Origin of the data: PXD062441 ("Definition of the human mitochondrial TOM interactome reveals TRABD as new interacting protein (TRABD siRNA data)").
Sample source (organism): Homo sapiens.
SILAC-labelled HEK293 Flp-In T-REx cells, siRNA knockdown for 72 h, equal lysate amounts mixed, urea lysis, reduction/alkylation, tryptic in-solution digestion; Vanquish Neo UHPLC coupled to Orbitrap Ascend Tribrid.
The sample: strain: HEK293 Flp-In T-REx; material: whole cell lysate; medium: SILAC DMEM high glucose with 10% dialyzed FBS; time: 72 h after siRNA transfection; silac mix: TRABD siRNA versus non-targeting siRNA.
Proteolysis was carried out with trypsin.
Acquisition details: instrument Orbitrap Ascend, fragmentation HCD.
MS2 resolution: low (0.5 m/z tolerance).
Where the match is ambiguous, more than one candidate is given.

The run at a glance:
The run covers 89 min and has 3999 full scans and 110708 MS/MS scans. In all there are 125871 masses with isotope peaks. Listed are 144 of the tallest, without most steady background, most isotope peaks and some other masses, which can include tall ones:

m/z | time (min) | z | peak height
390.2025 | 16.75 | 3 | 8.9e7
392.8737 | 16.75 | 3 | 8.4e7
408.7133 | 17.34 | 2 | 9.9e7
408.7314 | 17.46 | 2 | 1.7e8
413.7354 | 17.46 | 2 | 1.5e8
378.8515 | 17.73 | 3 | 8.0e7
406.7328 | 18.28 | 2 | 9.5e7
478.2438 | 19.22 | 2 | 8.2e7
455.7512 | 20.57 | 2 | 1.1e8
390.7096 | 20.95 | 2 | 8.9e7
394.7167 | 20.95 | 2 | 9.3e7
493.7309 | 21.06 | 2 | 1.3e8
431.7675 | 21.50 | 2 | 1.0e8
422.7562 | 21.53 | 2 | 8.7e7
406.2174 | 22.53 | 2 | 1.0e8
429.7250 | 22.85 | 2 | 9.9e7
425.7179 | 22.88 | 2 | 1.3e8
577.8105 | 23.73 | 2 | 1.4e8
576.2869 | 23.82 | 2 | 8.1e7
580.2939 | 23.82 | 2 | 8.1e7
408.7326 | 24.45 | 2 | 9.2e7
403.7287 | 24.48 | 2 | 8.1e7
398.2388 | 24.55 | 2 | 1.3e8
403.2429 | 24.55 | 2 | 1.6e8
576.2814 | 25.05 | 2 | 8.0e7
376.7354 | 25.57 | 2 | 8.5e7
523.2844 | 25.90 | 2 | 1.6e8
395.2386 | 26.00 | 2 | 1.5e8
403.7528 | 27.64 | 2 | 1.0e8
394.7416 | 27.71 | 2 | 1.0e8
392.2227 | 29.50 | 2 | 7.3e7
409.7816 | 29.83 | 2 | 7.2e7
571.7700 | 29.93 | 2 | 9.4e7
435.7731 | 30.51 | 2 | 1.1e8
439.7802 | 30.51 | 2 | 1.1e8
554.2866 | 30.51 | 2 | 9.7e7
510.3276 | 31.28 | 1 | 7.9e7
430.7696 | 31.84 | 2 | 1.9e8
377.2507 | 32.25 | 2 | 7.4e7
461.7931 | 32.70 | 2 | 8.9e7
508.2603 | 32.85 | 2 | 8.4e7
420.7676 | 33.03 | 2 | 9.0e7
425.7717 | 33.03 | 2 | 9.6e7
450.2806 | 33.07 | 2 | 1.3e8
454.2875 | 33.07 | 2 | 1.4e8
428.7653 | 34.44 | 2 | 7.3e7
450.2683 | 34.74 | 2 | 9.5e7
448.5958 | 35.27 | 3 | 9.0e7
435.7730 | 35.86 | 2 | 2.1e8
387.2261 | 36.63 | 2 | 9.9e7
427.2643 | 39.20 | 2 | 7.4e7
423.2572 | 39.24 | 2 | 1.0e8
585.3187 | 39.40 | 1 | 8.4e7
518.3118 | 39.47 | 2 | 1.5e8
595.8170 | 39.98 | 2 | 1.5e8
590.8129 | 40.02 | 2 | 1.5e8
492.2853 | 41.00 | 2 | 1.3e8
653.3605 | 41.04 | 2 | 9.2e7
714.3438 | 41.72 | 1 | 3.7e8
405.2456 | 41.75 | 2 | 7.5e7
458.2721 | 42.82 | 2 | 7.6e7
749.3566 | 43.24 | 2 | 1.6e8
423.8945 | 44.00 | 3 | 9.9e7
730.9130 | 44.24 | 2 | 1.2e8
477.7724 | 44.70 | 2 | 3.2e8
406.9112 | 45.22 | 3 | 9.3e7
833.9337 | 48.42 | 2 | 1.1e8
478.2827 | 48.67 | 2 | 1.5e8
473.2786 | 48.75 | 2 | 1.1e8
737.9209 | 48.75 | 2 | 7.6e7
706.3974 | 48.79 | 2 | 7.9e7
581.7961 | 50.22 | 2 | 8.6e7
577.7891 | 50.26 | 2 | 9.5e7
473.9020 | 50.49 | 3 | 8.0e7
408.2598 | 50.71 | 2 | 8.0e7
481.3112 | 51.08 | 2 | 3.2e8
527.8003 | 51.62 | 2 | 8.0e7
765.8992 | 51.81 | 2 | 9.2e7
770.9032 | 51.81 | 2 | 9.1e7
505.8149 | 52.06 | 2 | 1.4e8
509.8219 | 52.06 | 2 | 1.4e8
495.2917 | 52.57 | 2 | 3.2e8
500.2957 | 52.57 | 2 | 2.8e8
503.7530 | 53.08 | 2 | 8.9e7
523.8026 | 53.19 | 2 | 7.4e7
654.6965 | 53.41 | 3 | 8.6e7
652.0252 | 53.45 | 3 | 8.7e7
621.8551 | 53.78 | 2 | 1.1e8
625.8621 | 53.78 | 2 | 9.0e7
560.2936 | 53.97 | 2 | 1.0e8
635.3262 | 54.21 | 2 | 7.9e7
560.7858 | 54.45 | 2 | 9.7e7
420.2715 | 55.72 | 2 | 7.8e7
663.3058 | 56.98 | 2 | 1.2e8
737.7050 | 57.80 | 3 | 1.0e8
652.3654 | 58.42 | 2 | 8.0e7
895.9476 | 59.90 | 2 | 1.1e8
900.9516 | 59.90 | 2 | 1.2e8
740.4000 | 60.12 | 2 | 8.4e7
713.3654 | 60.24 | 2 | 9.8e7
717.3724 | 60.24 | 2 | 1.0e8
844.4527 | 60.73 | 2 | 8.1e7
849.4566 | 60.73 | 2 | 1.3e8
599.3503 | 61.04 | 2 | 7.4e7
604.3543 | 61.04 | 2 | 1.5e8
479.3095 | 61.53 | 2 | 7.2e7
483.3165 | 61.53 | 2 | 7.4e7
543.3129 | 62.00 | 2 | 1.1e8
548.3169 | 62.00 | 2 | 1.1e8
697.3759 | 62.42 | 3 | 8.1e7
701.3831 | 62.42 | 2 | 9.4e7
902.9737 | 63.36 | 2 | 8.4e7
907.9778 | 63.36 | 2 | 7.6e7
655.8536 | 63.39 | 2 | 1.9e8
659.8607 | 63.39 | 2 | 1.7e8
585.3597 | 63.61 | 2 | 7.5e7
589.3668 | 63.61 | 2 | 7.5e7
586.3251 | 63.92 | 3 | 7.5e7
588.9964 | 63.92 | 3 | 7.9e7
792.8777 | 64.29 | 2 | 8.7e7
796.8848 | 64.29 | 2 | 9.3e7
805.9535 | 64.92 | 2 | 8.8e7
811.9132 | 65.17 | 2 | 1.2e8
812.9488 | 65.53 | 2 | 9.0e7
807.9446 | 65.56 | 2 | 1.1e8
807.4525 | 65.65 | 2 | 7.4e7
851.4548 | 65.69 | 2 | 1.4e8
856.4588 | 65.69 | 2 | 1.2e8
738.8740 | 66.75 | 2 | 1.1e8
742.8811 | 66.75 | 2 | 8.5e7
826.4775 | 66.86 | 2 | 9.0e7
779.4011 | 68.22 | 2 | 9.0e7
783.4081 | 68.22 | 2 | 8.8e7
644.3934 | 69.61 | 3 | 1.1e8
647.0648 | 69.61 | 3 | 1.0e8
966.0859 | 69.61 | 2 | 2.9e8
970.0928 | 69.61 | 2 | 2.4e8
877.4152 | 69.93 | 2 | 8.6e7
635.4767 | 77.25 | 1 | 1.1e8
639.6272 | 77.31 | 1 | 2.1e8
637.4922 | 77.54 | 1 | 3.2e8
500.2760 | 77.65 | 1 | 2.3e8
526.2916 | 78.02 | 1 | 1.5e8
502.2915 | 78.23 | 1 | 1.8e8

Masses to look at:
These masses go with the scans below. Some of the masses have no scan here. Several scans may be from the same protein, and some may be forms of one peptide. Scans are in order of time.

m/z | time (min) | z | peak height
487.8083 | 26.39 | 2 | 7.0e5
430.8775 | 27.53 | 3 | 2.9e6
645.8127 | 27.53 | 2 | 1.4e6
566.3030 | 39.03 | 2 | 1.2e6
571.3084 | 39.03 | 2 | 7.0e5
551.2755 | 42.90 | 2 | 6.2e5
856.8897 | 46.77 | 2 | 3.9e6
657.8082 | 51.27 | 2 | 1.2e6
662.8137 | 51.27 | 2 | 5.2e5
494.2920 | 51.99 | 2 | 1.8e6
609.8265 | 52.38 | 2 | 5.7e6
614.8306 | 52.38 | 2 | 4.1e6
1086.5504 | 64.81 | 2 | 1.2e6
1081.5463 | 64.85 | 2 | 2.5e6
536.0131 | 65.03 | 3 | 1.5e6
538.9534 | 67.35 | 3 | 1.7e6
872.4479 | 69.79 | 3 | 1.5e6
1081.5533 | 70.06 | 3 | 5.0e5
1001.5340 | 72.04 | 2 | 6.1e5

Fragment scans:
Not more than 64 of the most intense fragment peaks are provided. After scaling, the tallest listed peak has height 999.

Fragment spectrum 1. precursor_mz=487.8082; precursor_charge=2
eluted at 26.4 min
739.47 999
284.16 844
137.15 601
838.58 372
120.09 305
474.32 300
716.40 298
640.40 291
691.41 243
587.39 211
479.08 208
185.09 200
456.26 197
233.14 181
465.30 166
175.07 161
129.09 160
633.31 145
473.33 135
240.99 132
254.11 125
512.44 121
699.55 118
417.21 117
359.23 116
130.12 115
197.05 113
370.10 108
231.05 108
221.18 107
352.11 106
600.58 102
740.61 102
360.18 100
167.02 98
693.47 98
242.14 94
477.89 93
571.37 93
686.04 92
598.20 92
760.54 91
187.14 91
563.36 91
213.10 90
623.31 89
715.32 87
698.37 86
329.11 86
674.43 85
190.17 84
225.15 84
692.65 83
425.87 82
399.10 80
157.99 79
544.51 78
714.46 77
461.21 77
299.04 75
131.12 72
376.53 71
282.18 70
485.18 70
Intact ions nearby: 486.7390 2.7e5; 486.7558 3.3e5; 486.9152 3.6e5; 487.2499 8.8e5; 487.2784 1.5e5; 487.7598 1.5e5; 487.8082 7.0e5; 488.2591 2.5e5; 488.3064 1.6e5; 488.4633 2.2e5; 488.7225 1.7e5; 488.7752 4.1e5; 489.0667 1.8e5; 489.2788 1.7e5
Matched peaks: y1 +R[Label:13C(6)15N(4)] 185.09, y2 +V 284.16, y3 +D 399.10, y4 +L 512.44, y5 +Q 640.40, y6 +V 739.47, y7 +V 838.58, b6 691.41, b6-NH3 674.43, precursor-H2O²⁺ 479.08, y6 M+1 740.61
Ranked matches:
1. K[Label:13C(6)15N(2)]VVQLDVR[Label:13C(6)15N(4)]: very high
Protein: Apoptosis-inducing factor 1, mitochondrial (AIFM1, O95831)

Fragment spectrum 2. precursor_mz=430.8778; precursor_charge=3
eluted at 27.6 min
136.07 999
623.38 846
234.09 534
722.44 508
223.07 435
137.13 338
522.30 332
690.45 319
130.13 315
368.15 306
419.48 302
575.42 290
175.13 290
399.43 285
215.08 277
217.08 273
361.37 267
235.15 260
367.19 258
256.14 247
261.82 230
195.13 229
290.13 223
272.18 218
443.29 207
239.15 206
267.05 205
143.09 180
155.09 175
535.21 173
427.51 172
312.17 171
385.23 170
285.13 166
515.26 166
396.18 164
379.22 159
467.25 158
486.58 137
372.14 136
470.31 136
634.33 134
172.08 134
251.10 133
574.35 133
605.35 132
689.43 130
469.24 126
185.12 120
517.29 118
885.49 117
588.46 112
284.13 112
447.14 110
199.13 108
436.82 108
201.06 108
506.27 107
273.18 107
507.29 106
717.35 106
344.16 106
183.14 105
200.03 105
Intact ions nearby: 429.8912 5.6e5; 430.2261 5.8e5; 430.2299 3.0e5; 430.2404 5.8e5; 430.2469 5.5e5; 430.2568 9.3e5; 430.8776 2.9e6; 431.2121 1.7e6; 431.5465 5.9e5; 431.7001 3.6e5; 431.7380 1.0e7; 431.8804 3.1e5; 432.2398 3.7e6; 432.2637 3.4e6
Matched peaks: y1 +K[Label:13C(6)15N(2)] 155.09, y2 +T 256.14, y3 +E 385.23, y4 +H 522.30, y4²⁺ 261.82, y5 +T 623.38, y5²⁺ 312.17, y6 +V 722.44, y7 +Y 885.49, y7²⁺ 443.29, y9²⁺ +GS 515.26, b5²⁺ 285.13, y2-NH3 239.15, y3-H2O 367.19, a2 234.09, immonium Y 136.07
Ranked matches:
1. NFGSYVTHETK[Label:13C(6)15N(2)]: very high
Protein: Dynein light chain 1, cytoplasmic (DYNLL1, P63167) (or a close relative)

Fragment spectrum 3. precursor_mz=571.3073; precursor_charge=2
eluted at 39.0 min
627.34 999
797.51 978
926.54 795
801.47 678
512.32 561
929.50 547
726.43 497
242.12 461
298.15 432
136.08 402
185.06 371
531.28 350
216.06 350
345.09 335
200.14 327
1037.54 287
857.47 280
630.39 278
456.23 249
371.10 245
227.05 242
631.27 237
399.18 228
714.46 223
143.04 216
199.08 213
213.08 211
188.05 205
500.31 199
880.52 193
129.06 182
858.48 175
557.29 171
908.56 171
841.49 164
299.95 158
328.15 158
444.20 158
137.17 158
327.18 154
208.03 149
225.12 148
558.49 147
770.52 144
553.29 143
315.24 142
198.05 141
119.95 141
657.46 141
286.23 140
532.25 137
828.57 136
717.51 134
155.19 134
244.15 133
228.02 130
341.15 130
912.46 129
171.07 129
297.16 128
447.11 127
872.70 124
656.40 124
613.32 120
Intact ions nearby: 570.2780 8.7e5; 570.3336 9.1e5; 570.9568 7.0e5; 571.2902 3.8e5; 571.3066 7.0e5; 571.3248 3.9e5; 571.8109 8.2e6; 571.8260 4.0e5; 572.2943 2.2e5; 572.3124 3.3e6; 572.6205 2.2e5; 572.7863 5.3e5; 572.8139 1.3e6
Matched peaks: y1 +R[Label:13C(6)15N(4)] 185.06, y2 +T 286.23, y4 +LI 512.32, y5 +D 627.34, y6 +V 726.43, y7 +A 797.51, y8 +E 926.54, b2 +NT 216.06, b3 +E 345.09, b6 +AVD 630.39, b2-H2O 198.05, b2-NH3 199.08, b3-H2O 327.18, b3-NH3 328.15, a2 188.05, b4-NH3 or y3 399.18
Ranked matches:
1. NTEAVDLITR[Label:13C(6)15N(4)]: very high
Protein: Large ribosomal subunit protein bL27m (MRPL27, Q9P0M9)

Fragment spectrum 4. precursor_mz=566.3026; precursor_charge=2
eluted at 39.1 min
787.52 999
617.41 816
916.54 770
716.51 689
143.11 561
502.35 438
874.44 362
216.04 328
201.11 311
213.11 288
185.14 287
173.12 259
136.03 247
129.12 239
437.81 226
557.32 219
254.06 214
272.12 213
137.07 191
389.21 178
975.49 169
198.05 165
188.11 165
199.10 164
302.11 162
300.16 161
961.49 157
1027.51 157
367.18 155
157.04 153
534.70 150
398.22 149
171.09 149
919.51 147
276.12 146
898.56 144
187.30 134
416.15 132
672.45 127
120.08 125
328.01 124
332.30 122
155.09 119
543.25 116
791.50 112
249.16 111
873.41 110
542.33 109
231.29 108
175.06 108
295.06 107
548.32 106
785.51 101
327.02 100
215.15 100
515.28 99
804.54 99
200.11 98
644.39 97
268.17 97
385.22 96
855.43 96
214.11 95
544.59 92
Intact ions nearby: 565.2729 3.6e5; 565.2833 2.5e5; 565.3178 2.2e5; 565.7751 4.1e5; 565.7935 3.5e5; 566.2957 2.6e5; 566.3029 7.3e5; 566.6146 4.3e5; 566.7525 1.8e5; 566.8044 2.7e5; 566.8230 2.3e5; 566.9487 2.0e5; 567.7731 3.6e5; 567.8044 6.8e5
Compared with scan 3, this peptide measures about 10.01 Da lighter. Shared peaks include that scan's b2. Shifted by that mass: scan 3's y1 to 175.06, y2 to 276.12, y4 to 502.35, y5 to 617.41, y6 to 716.51.
Matched peaks: y1 +R 175.06, y2 +T 276.12, y3 +I 389.21, y4 +L 502.35, y5 +D 617.41, y6 +V 716.51, y7 +A 787.52, y8 +E 916.54, b2 +NT 216.04, b4 +EA 416.15, b5 +V 515.28, y8-H2O 898.56, b2-H2O 198.05, b4-H2O 398.22, a2 188.11, precursor-H2O²⁺ 557.32
Ranked matches:
1. NTEAVDLITR: very high
Protein: Large ribosomal subunit protein bL27m (MRPL27, Q9P0M9)

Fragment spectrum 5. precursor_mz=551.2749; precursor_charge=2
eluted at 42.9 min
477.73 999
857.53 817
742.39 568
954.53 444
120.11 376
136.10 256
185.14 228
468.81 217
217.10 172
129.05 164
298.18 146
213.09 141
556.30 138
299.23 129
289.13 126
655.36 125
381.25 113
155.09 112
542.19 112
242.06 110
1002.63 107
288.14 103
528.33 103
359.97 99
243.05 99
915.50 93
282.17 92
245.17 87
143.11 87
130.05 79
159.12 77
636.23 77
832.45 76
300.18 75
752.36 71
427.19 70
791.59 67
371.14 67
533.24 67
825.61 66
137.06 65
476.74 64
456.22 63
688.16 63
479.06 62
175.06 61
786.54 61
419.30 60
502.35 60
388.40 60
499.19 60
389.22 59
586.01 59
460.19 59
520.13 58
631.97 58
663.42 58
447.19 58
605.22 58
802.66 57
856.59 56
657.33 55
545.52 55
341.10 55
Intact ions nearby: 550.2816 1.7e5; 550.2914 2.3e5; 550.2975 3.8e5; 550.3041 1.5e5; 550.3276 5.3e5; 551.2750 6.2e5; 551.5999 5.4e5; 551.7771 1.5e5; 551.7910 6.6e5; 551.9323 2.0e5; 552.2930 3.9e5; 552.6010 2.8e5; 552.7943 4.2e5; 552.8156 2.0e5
Matched peaks: y1 +R[Label:13C(6)15N(4)] 185.14, y2 +L 298.18, y3 +E 427.19, y4 +E 556.30, y5 +V 655.36, y6 +S 742.39, y7 +D 857.53, y8 +P 954.53, y8²⁺ 477.73, b2 +FP 245.17, b4 +DS 447.19, y8-H2O²⁺ 468.81, b5-H2O 528.33, b6-H2O 657.33, a2 217.10, precursor-H2O²⁺ 542.19
Ranked matches:
1. FPDSVEELR[Label:13C(6)15N(4)]: very high
Protein: Mitochondrial import receptor subunit TOM34 (TOMM34, Q15785)

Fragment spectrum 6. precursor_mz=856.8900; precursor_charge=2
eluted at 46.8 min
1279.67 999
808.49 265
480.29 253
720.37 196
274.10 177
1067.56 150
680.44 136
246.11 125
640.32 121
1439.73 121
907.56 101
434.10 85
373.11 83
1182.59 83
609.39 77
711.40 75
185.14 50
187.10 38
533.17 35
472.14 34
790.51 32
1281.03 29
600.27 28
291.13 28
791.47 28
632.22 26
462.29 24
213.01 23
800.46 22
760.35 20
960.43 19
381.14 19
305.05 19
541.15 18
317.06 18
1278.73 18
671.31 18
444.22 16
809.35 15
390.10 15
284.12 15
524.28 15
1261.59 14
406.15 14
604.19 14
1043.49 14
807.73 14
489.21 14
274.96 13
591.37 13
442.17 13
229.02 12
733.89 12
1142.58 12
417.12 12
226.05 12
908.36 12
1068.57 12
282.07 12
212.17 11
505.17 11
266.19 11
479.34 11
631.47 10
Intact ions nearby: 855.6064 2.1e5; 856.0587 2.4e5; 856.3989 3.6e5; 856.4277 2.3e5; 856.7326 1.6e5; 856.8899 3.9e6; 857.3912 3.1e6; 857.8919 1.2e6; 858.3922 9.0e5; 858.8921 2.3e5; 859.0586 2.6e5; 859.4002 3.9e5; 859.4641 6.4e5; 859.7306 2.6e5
Matched peaks: y1 +R[Label:13C(6)15N(4)] 185.14, y4 +PVV 480.29, y5 +E 609.39, y6 +A 680.44, y7 +Q 808.49, y8 +V 907.56, y9 +C[Carbamidomethyl] 1067.56, y10 +D 1182.59, y11 +P 1279.67, y11²⁺ 640.32, y12 +C[Carbamidomethyl] 1439.73, y12²⁺ 720.37, b2 +SW 274.10, b3 +C[Carbamidomethyl] 434.10, y4-H2O 462.29, y7-H2O 790.51, y12-H2O²⁺ 711.40, a2 246.11, y7 M+1 809.35, y9 M+1 1068.57
Ranked matches:
1. SWC[Carbamidomethyl]PDC[Carbamidomethyl]VQAEPVVR[Label:13C(6)15N(4)]: very high
Protein: Thioredoxin domain-containing protein 17 (TXNDC17, Q9BRA2)

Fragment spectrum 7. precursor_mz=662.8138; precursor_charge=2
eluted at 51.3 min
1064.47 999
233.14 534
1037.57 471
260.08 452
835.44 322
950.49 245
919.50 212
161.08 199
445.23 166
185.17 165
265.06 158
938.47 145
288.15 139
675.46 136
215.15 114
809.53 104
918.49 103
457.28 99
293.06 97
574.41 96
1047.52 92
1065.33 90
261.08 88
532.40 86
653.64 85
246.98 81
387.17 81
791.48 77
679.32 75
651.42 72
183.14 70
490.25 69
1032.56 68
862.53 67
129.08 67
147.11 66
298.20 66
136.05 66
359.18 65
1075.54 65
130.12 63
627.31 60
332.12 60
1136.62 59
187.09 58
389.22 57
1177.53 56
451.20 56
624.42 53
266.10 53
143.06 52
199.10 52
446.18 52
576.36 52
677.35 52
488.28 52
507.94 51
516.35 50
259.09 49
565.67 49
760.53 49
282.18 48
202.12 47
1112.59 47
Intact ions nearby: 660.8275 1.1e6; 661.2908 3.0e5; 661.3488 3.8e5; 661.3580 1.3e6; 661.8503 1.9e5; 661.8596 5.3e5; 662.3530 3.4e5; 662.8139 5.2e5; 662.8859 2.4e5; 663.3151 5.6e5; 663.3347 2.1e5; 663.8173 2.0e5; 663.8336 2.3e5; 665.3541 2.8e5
Matched peaks: y1 +R[Label:13C(6)15N(4)] 185.17, y2 +F 332.12, y3 +L 445.23, y4 +E 574.41, y5 +T 675.46, y6 +C[Carbamidomethyl] 835.44, y7 +D 950.49, y8 +N 1064.47, y9 +I 1177.53, b4 490.25, y8-NH3 1047.52, a2 233.14, a9 1112.59, precursor-H2O²⁺ 653.64, y3 M+1 446.18, y8 M+1 1065.33
Ranked matches:
1. FINDC[Carbamidomethyl]TELFR[Label:13C(6)15N(4)]: very high
Protein: E3 UFM1-protein ligase 1 (UFL1, O94874)

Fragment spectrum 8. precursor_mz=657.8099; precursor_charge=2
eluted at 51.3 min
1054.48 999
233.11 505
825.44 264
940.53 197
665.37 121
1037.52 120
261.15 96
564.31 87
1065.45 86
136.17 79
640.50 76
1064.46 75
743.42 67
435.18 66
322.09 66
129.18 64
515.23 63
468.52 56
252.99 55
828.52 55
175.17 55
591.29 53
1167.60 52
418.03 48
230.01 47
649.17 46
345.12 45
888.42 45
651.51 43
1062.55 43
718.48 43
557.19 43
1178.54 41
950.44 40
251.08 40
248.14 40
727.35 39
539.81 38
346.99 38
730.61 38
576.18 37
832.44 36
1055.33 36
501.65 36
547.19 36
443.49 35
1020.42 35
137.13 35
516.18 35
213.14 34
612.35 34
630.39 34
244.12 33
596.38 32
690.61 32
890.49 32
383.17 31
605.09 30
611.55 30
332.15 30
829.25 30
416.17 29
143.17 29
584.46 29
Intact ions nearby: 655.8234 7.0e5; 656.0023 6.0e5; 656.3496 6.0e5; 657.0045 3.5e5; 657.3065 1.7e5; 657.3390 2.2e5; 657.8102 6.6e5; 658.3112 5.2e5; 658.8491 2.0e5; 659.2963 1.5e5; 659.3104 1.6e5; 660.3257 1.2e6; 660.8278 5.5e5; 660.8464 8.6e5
Compared with scan 7, the neutral mass is about 10.01 Da lighter. Shifted by that mass: that scan's y1 to 175.17, y2 to 322.09, y3 to 435.18, y4 to 564.31, y5 to 665.37.
Matched peaks: y1 +R 175.17, y2 +F 322.09, y3 +L 435.18, y4 +E 564.31, y5 +T 665.37, y6 +C[Carbamidomethyl] 825.44, y7 +D 940.53, y8 +N 1054.48, y9 +I 1167.60, b2 +FI 261.15, y8-NH3 1037.52, a2 233.11, y8 M+1 1055.33
Ranked matches:
1. FINDC[Carbamidomethyl]TELFR: very high
Protein: E3 UFM1-protein ligase 1 (UFL1, O94874)

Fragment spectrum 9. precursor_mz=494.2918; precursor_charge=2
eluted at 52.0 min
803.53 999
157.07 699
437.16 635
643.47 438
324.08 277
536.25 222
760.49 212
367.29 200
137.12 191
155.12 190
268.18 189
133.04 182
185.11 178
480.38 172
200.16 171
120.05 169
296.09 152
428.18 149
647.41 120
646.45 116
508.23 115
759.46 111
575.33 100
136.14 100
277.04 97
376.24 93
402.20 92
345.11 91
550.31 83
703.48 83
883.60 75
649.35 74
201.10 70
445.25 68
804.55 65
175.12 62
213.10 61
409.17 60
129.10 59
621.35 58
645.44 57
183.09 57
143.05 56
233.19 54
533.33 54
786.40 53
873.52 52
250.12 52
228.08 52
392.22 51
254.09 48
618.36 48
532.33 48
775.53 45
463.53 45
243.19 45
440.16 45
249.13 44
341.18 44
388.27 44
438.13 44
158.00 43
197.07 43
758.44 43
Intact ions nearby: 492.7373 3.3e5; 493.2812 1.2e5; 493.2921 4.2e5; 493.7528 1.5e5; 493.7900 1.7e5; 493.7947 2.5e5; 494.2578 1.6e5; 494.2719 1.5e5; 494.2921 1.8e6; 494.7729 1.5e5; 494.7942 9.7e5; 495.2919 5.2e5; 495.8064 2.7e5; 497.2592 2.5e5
Matched peaks: y1 +K[Label:13C(6)15N(2)] 155.12, y2 +L 268.18, y3 +V 367.29, y4 +L 480.38, y5 +Y 643.47, y6 +C[Carbamidomethyl] 803.53, y6²⁺ 402.20, b2 +AL 185.11, b3 +C[Carbamidomethyl] 345.11, b4 +Y 508.23, b5 +L 621.35, y1-H2O 137.12, y2-H2O 250.12, y6-NH3 786.40, a2 157.07, immonium Y 136.14, y6 M+1 804.55
Ranked matches:
1. ALC[Carbamidomethyl]YLVLK[Label:13C(6)15N(2)]: very high
Protein: Mitochondrial import receptor subunit TOM34 (TOMM34, Q15785)

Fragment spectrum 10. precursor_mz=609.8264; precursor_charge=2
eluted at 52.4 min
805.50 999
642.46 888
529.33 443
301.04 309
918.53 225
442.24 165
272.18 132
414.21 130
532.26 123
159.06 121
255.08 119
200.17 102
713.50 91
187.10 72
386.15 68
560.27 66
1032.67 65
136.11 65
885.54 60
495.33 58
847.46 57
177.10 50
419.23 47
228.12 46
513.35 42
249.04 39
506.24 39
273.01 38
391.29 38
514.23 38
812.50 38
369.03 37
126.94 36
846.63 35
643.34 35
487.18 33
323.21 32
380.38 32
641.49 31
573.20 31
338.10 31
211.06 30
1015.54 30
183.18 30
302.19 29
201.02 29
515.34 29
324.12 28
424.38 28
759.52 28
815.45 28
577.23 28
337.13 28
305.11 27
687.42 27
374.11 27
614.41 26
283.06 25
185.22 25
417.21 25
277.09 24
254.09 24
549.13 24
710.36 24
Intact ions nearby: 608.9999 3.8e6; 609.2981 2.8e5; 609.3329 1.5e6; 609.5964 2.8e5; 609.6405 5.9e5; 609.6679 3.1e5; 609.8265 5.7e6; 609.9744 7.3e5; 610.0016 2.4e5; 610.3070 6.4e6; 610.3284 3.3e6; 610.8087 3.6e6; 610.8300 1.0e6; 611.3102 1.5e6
Matched peaks: y2 +PR 272.18, y4 +GL 442.24, y5 +S 529.33, y6 +I 642.46, y7 +Y 805.50, y8 +L 918.53, y9 +N 1032.67, b2 +DA 187.10, b3 +N 301.04, b4 +L 414.21, b5 +Y 577.23, y2-NH3 255.08, y4-H2O 424.38, y9-NH3 1015.54, b3-H2O 283.06, b5-NH3 560.27, a2 159.06, a4 386.15, immonium Y 136.11, y6 M+1 643.34
Ranked matches:
1. DANLYISGLPR: very high
Protein: ELAV-like protein 1 (ELAVL1, Q15717)

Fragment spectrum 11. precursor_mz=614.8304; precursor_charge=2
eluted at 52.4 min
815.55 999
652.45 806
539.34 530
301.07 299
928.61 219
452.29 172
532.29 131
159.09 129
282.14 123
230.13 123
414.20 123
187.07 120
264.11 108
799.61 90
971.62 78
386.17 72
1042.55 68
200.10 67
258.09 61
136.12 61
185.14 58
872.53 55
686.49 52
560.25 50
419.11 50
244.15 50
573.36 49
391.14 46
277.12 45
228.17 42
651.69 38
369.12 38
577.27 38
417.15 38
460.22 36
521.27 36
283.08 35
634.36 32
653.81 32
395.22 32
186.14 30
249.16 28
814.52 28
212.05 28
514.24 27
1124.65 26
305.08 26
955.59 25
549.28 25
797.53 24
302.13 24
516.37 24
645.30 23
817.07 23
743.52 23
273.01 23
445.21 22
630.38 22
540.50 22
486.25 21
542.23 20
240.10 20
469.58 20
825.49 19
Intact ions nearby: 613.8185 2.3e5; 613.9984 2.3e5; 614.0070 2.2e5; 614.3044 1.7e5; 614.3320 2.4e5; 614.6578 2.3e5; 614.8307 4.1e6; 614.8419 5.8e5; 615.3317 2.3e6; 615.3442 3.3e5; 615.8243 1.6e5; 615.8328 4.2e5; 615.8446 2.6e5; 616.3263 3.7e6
Relative to scan 10, this peptide measures about 10.01 Da heavier. Shared peaks include that scan's b2, b3, b4 and b5. Shifted by that mass: that scan's y2 to 282.14, y4 to 452.29, y5 to 539.34, y6 to 652.45, y7 to 815.55.
Matched peaks: y1 +R[Label:13C(6)15N(4)] 185.14, y2 +P 282.14, y3 +L 395.22, y4 +G 452.29, y5 +S 539.34, y6 +I 652.45, y7 +Y 815.55, y8 +L 928.61, y9 +N 1042.55, b2 +DA 187.07, b3 +N 301.07, b4 +L 414.20, b5 +Y 577.27, y2-H2O 264.11, y5-H2O 521.27, y6-H2O 634.36, y7-H2O 797.53, b5-NH3 560.25, a2 159.09, a4 386.17, a5 549.28, immonium Y 136.12, y5 M+1 540.50
Ranked matches:
1. DANLYISGLPR[Label:13C(6)15N(4)]: very high
Protein: ELAV-like protein 1 (ELAVL1, Q15717)

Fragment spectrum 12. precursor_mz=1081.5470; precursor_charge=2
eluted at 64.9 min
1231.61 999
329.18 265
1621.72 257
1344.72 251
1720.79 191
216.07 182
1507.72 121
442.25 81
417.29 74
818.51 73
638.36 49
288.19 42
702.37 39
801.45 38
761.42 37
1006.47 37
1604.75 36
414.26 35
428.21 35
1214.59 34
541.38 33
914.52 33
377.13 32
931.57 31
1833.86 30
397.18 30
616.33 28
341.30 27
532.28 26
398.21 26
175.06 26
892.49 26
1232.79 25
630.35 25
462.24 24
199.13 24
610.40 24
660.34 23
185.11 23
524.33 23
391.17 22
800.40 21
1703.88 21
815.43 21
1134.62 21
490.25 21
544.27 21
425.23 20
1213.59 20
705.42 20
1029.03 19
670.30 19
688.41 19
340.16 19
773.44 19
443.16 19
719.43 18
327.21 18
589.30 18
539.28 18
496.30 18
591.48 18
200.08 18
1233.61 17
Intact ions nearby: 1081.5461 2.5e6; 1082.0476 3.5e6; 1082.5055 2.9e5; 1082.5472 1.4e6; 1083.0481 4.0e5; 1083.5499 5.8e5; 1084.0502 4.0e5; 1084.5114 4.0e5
Matched peaks: y1 +R 175.06, y2 +L 288.19, y3 +E 417.29, y4 +D 532.28, y5 +Q 660.34, y6 +T 761.42, y7 +M 892.49, y8 +N 1006.47, y9 +Q 1134.62, y10 +P 1231.61, y10²⁺ 616.33, y11 +L 1344.72, y12 +Y 1507.72, y13 +N 1621.72, y14 +V 1720.79, y15 +I 1833.86, b2 +TN 216.07, b3 +L 329.18, b4 +I 442.25, b5 +V 541.38, b7 +NY 818.51, b8 +L 931.57, y10-H2O 1213.59, y10-NH3 1214.59, y13-NH3 1604.75, y14-NH3 1703.88, b2-NH3 199.13, b4-NH3 425.23, b5-NH3 524.33, b6-NH3 638.36, b7-H2O 800.40, b7-NH3 801.45, b8-NH3 914.52, a4 414.26, b4 M+1 443.16, y10 M+1 1232.79
Ranked matches:
1. TNLIVNYLPQNMTQDELR: very high
Protein: ELAV-like protein 1 (ELAVL1, Q15717)

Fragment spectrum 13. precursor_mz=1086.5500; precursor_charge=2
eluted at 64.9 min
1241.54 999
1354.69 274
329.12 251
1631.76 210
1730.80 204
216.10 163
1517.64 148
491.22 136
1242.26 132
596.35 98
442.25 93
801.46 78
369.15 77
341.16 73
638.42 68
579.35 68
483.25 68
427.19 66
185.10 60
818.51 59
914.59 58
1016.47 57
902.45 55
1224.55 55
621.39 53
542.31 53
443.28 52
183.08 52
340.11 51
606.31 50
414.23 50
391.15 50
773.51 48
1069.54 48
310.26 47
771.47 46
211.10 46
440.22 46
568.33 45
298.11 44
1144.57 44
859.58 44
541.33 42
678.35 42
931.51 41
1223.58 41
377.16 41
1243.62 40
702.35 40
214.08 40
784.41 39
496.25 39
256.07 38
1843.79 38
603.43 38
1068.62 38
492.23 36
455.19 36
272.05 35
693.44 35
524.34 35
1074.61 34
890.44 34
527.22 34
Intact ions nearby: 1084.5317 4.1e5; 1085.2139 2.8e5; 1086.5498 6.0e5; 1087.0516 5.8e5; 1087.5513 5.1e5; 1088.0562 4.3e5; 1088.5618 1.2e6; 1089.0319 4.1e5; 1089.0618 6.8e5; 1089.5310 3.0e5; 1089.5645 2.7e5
Against scan 12, this peptide measures about 10.01 Da heavier. The peaks in common include scan 12's b2, b3, b4, b5, b7 and b8. Shifted by that mass: that scan's y1 to 185.10, y2 to 298.11, y3 to 427.19, y4 to 542.31, y6 to 771.47.
Matched peaks: y1 +R[Label:13C(6)15N(4)] 185.10, y2 +L 298.11, y3 +E 427.19, y4 +D 542.31, y6 +TQ 771.47, y7 +M 902.45, y8 +N 1016.47, y9 +Q 1144.57, y10 +P 1241.54, y10²⁺ 621.39, y11 +L 1354.69, y12 +Y 1517.64, y13 +N 1631.76, y14 +V 1730.80, y15 +I 1843.79, b2 +TN 216.10, b3 +L 329.12, b4 +I 442.25, b5 +V 541.33, b7 +NY 818.51, b8 +L 931.51, y10-H2O 1223.58, y10-NH3 1224.55, b6-NH3 638.42, b7-NH3 801.46, b8-NH3 914.59, a4 414.23
Ranked matches:
1. TNLIVNYLPQNMTQDELR[Label:13C(6)15N(4)]: very high
Protein: ELAV-like protein 1 (ELAVL1, Q15717)

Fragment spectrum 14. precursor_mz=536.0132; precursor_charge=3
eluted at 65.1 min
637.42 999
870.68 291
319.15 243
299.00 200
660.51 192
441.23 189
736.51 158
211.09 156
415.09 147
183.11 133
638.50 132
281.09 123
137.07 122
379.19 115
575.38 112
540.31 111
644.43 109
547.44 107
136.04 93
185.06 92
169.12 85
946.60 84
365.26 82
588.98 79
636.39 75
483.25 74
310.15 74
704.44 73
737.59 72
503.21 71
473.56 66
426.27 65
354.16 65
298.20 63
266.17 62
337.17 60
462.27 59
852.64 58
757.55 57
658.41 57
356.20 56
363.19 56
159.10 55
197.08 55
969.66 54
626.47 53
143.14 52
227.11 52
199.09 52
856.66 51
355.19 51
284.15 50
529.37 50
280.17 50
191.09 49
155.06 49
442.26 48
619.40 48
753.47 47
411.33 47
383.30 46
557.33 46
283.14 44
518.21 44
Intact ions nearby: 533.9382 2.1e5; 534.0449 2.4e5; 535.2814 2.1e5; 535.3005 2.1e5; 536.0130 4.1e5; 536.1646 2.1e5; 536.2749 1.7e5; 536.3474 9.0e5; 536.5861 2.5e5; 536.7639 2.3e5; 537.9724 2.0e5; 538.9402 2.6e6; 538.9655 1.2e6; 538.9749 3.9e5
Matched peaks: y2 +QK[Label:13C(6)15N(2)] 283.14, y4 +SA 441.23, y5 +V 540.31, y6 +P 637.42, y6²⁺ 319.15, y7 +V 736.51, y9 +PL 946.60, b5 547.44, b6 +I 660.51, b7 +P 757.55, b7²⁺ 379.19, b8 +L 870.68, b9 +V 969.66, y1-H2O 137.07, y2-NH3 266.17, y6-H2O 619.40, b5-H2O 529.37, b8-H2O 852.64, y4 M+1 442.26, y6 M+1 638.50, y7 M+1 737.59
Ranked matches:
1. LK[Label:13C(6)15N(2)]LPSIPLVPVSAQK[Label:13C(6)15N(2)]: very high
Protein: Mitochondrial import receptor subunit TOM34 (TOMM34, Q15785)

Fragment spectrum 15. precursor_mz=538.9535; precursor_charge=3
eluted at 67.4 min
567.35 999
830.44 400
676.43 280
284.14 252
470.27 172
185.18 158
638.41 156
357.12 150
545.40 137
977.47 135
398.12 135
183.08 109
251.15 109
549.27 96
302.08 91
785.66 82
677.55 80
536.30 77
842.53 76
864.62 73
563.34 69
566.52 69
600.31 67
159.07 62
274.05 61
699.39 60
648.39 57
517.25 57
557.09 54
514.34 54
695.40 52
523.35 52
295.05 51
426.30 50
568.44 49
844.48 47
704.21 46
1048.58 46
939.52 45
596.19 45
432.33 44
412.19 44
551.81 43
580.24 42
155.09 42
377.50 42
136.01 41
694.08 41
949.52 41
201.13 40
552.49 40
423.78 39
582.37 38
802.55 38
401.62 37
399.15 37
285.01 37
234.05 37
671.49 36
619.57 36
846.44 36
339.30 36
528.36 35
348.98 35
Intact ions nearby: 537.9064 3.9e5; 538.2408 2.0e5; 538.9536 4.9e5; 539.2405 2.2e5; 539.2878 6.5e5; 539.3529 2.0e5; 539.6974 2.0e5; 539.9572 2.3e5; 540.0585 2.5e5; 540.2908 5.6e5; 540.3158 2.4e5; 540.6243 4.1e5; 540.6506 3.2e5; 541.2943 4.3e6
Matched peaks: y1 +R[Label:13C(6)15N(4)] 185.18, y3 +TA 357.12, y4 +L 470.27, y5 +P 567.35, y5²⁺ 284.14, y6 +A 638.41, y7 +F 785.66, y8 +G 842.53, y9 +P 939.52, b2 +LH 251.15, b3 +F 398.12, b4 +F 545.40, b5 +M 676.43, b7 +PG 830.44, b8 +F 977.47, b9 +A 1048.58, y5-H2O 549.27, a5 648.39, b3 M+1 399.15, y5 M+1 568.44, b5 M+1 677.55
Ranked matches:
1. LHFFMPGFAPLTAR[Label:13C(6)15N(4)]: very high
Protein: Tubulin beta-3 chain (TUBB3, Q13509)

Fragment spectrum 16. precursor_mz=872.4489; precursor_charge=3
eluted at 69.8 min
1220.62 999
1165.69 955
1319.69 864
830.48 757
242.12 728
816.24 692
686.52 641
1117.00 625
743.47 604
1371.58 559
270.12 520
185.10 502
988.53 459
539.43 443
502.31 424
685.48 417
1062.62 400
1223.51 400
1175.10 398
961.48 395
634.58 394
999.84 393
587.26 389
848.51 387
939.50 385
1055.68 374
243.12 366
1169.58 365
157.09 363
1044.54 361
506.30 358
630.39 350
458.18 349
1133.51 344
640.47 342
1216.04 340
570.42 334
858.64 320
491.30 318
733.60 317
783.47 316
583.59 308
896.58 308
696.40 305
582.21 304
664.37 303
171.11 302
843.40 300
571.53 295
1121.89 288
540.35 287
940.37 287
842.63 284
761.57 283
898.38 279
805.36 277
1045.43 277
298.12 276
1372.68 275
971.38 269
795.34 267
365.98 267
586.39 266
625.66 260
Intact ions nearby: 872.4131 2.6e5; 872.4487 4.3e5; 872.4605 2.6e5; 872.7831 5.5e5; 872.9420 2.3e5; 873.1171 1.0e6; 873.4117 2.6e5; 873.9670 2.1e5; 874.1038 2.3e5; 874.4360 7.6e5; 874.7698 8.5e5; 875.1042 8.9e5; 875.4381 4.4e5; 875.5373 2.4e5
Matched peaks: y2 +LR[Label:13C(6)15N(4)] 298.12, y5 +TTS 587.26, y6 +V 686.52, y7 +G 743.47, y8 +S 830.48, y9 +M 961.48, y10 +T 1062.62, y11 +A 1133.51, y12 +S 1220.62, y13 +V 1319.69, y16²⁺ +NHL 842.63, y21²⁺ 1117.00, y22²⁺ +P 1165.69, a2 157.09, y1 or b2 185.10, y23²⁺ or b24²⁺ 1216.04
Ranked matches:
1. LATPTYGDLNHLVSATMSGVTTSLR[Label:13C(6)15N(4)]: very high
Protein: Tubulin beta-3 chain (TUBB3, Q13509)

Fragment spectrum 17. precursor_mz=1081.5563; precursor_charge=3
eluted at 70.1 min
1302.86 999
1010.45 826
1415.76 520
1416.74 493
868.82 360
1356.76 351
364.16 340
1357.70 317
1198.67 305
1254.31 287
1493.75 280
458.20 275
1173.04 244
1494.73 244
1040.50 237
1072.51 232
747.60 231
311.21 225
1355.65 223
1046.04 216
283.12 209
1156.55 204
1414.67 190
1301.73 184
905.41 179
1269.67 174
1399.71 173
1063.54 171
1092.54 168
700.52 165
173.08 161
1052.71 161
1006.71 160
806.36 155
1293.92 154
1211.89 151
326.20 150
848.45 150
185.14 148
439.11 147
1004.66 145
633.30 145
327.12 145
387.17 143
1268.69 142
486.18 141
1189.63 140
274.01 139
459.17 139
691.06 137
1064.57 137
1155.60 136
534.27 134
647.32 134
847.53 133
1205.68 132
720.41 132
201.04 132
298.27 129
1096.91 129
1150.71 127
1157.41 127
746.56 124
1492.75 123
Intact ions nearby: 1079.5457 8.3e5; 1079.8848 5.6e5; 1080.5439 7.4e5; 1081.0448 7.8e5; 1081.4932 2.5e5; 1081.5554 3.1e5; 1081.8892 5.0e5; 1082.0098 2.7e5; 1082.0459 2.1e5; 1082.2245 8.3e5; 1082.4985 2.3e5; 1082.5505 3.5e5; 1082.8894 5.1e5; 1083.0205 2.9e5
Matched peaks: y11 1052.71, y14²⁺ +PHI 700.52, y23²⁺ 1205.68, y24²⁺ +P 1254.31, y25³⁺ +P 868.82, b2 +SI 201.04, b3 +Y 364.16, y25-H2O²⁺ 1293.92, a2 173.08, a11 1301.73, y13 or y25²⁺ 1302.86, y14 or b12-NH3 1399.71
Ranked matches:
1. SIYFQPPSFYVSAQDLPHIENGGVAVLTGK[Label:13C(6)15N(2)]: low
Protein: Apoptosis-inducing factor 1, mitochondrial (AIFM1, O95831), if the peptide is right

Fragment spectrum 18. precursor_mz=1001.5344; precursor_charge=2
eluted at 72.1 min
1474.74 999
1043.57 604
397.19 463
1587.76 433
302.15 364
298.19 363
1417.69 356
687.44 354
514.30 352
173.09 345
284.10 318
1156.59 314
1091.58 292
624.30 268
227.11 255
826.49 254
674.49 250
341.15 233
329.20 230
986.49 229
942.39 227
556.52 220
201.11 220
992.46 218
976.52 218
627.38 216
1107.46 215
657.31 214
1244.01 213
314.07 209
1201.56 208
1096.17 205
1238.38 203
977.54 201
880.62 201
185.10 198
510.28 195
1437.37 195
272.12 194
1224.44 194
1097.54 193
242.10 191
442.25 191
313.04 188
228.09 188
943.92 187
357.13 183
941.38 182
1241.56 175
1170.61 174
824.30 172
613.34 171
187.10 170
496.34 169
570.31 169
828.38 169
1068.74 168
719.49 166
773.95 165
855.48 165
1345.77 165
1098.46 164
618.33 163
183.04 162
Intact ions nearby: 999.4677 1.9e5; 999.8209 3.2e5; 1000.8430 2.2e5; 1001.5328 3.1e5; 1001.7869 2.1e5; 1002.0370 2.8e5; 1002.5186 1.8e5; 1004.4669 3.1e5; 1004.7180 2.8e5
Matched peaks: y1 +R[Label:13C(6)15N(4)] 185.10, y2 +G 242.10, y6 657.31, y9 +SEL 986.49, y10 +G 1043.57, y11 +L 1156.59, y14 +GGF 1417.69, y15 +G 1474.74, y16 +I 1587.76, b2 +SI 201.11, b3 +T 302.15, b14 1345.77, b2-H2O 183.04, b3-H2O 284.10, b4-H2O 397.19, b5-H2O 510.28, b7-H2O 624.30, b9-H2O 828.38, a2 173.09, precursor-H2O²⁺ 992.46
Ranked matches:
1. SITIIGGGFLGSELAC[Carbamidomethyl]ALGR[Label:13C(6)15N(4)]: very high
Protein: Apoptosis-inducing factor 1, mitochondrial (AIFM1, O95831)

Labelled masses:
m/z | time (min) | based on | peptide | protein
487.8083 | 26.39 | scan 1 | K[Label:13C(6)15N(2)]VVQLDVR[Label:13C(6)15N(4)] | AIFM1
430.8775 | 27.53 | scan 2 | NFGSYVTHETK[Label:13C(6)15N(2)] | DYNLL1 (or a close relative)
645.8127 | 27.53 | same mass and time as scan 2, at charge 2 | NFGSYVTHETK[Label:13C(6)15N(2)] | DYNLL1 (or a close relative)
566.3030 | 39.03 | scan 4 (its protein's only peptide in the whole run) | NTEAVDLITR | MRPL27 (rests on one peptide)
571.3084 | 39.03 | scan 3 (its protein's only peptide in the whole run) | NTEAVDLITR[Label:13C(6)15N(4)] | MRPL27 (rests on one peptide)
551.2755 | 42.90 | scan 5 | FPDSVEELR[Label:13C(6)15N(4)] | TOMM34
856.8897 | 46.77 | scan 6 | SWC[Carbamidomethyl]PDC[Carbamidomethyl]VQAEPVVR[Label:13C(6)15N(4)] | TXNDC17
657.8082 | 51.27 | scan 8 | FINDC[Carbamidomethyl]TELFR | UFL1
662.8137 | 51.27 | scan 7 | FINDC[Carbamidomethyl]TELFR[Label:13C(6)15N(4)] | UFL1
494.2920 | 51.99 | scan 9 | ALC[Carbamidomethyl]YLVLK[Label:13C(6)15N(2)] | TOMM34
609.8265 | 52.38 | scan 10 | DANLYISGLPR | ELAVL1
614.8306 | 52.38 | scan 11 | DANLYISGLPR[Label:13C(6)15N(4)] | ELAVL1
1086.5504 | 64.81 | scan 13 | TNLIVNYLPQNMTQDELR[Label:13C(6)15N(4)] | ELAVL1
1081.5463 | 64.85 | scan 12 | TNLIVNYLPQNMTQDELR | ELAVL1
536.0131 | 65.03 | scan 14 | LK[Label:13C(6)15N(2)]LPSIPLVPVSAQK[Label:13C(6)15N(2)] | TOMM34
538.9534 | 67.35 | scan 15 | LHFFMPGFAPLTAR[Label:13C(6)15N(4)] | TUBB3
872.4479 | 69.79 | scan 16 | LATPTYGDLNHLVSATMSGVTTSLR[Label:13C(6)15N(4)] | TUBB3
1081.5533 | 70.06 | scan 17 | SIYFQPPSFYVSAQDLPHIENGGVAVLTGK[Label:13C(6)15N(2)] (only a guess) | AIFM1, if the peptide is right
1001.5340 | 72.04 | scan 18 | SITIIGGGFLGSELAC[Carbamidomethyl]ALGR[Label:13C(6)15N(4)] | AIFM1

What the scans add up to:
- Scans 1 and 18: 2 peptides of Apoptosis-inducing factor 1, mitochondrial (AIFM1, O95831). These scans cover residues 232-239 and 302-321 of its 613 residues. Scan 17 may belong here too.
- Scans 5, 9 and 14: 3 peptides of Mitochondrial import receptor subunit TOM34 (TOMM34, Q15785). These scans cover residues 5-13, 142-156 and 234-241 of its 309 residues.
- Scans 10, 11, 12 and 13: 2 peptides of ELAV-like protein 1 (ELAVL1, Q15717). These scans cover residues 20-37 and 105-115 of its 326 residues.
- Scans 15 and 16: 2 peptides of Tubulin beta-3 chain (TUBB3, Q13509). These scans cover residues 217-241 and 263-276 of its 450 residues.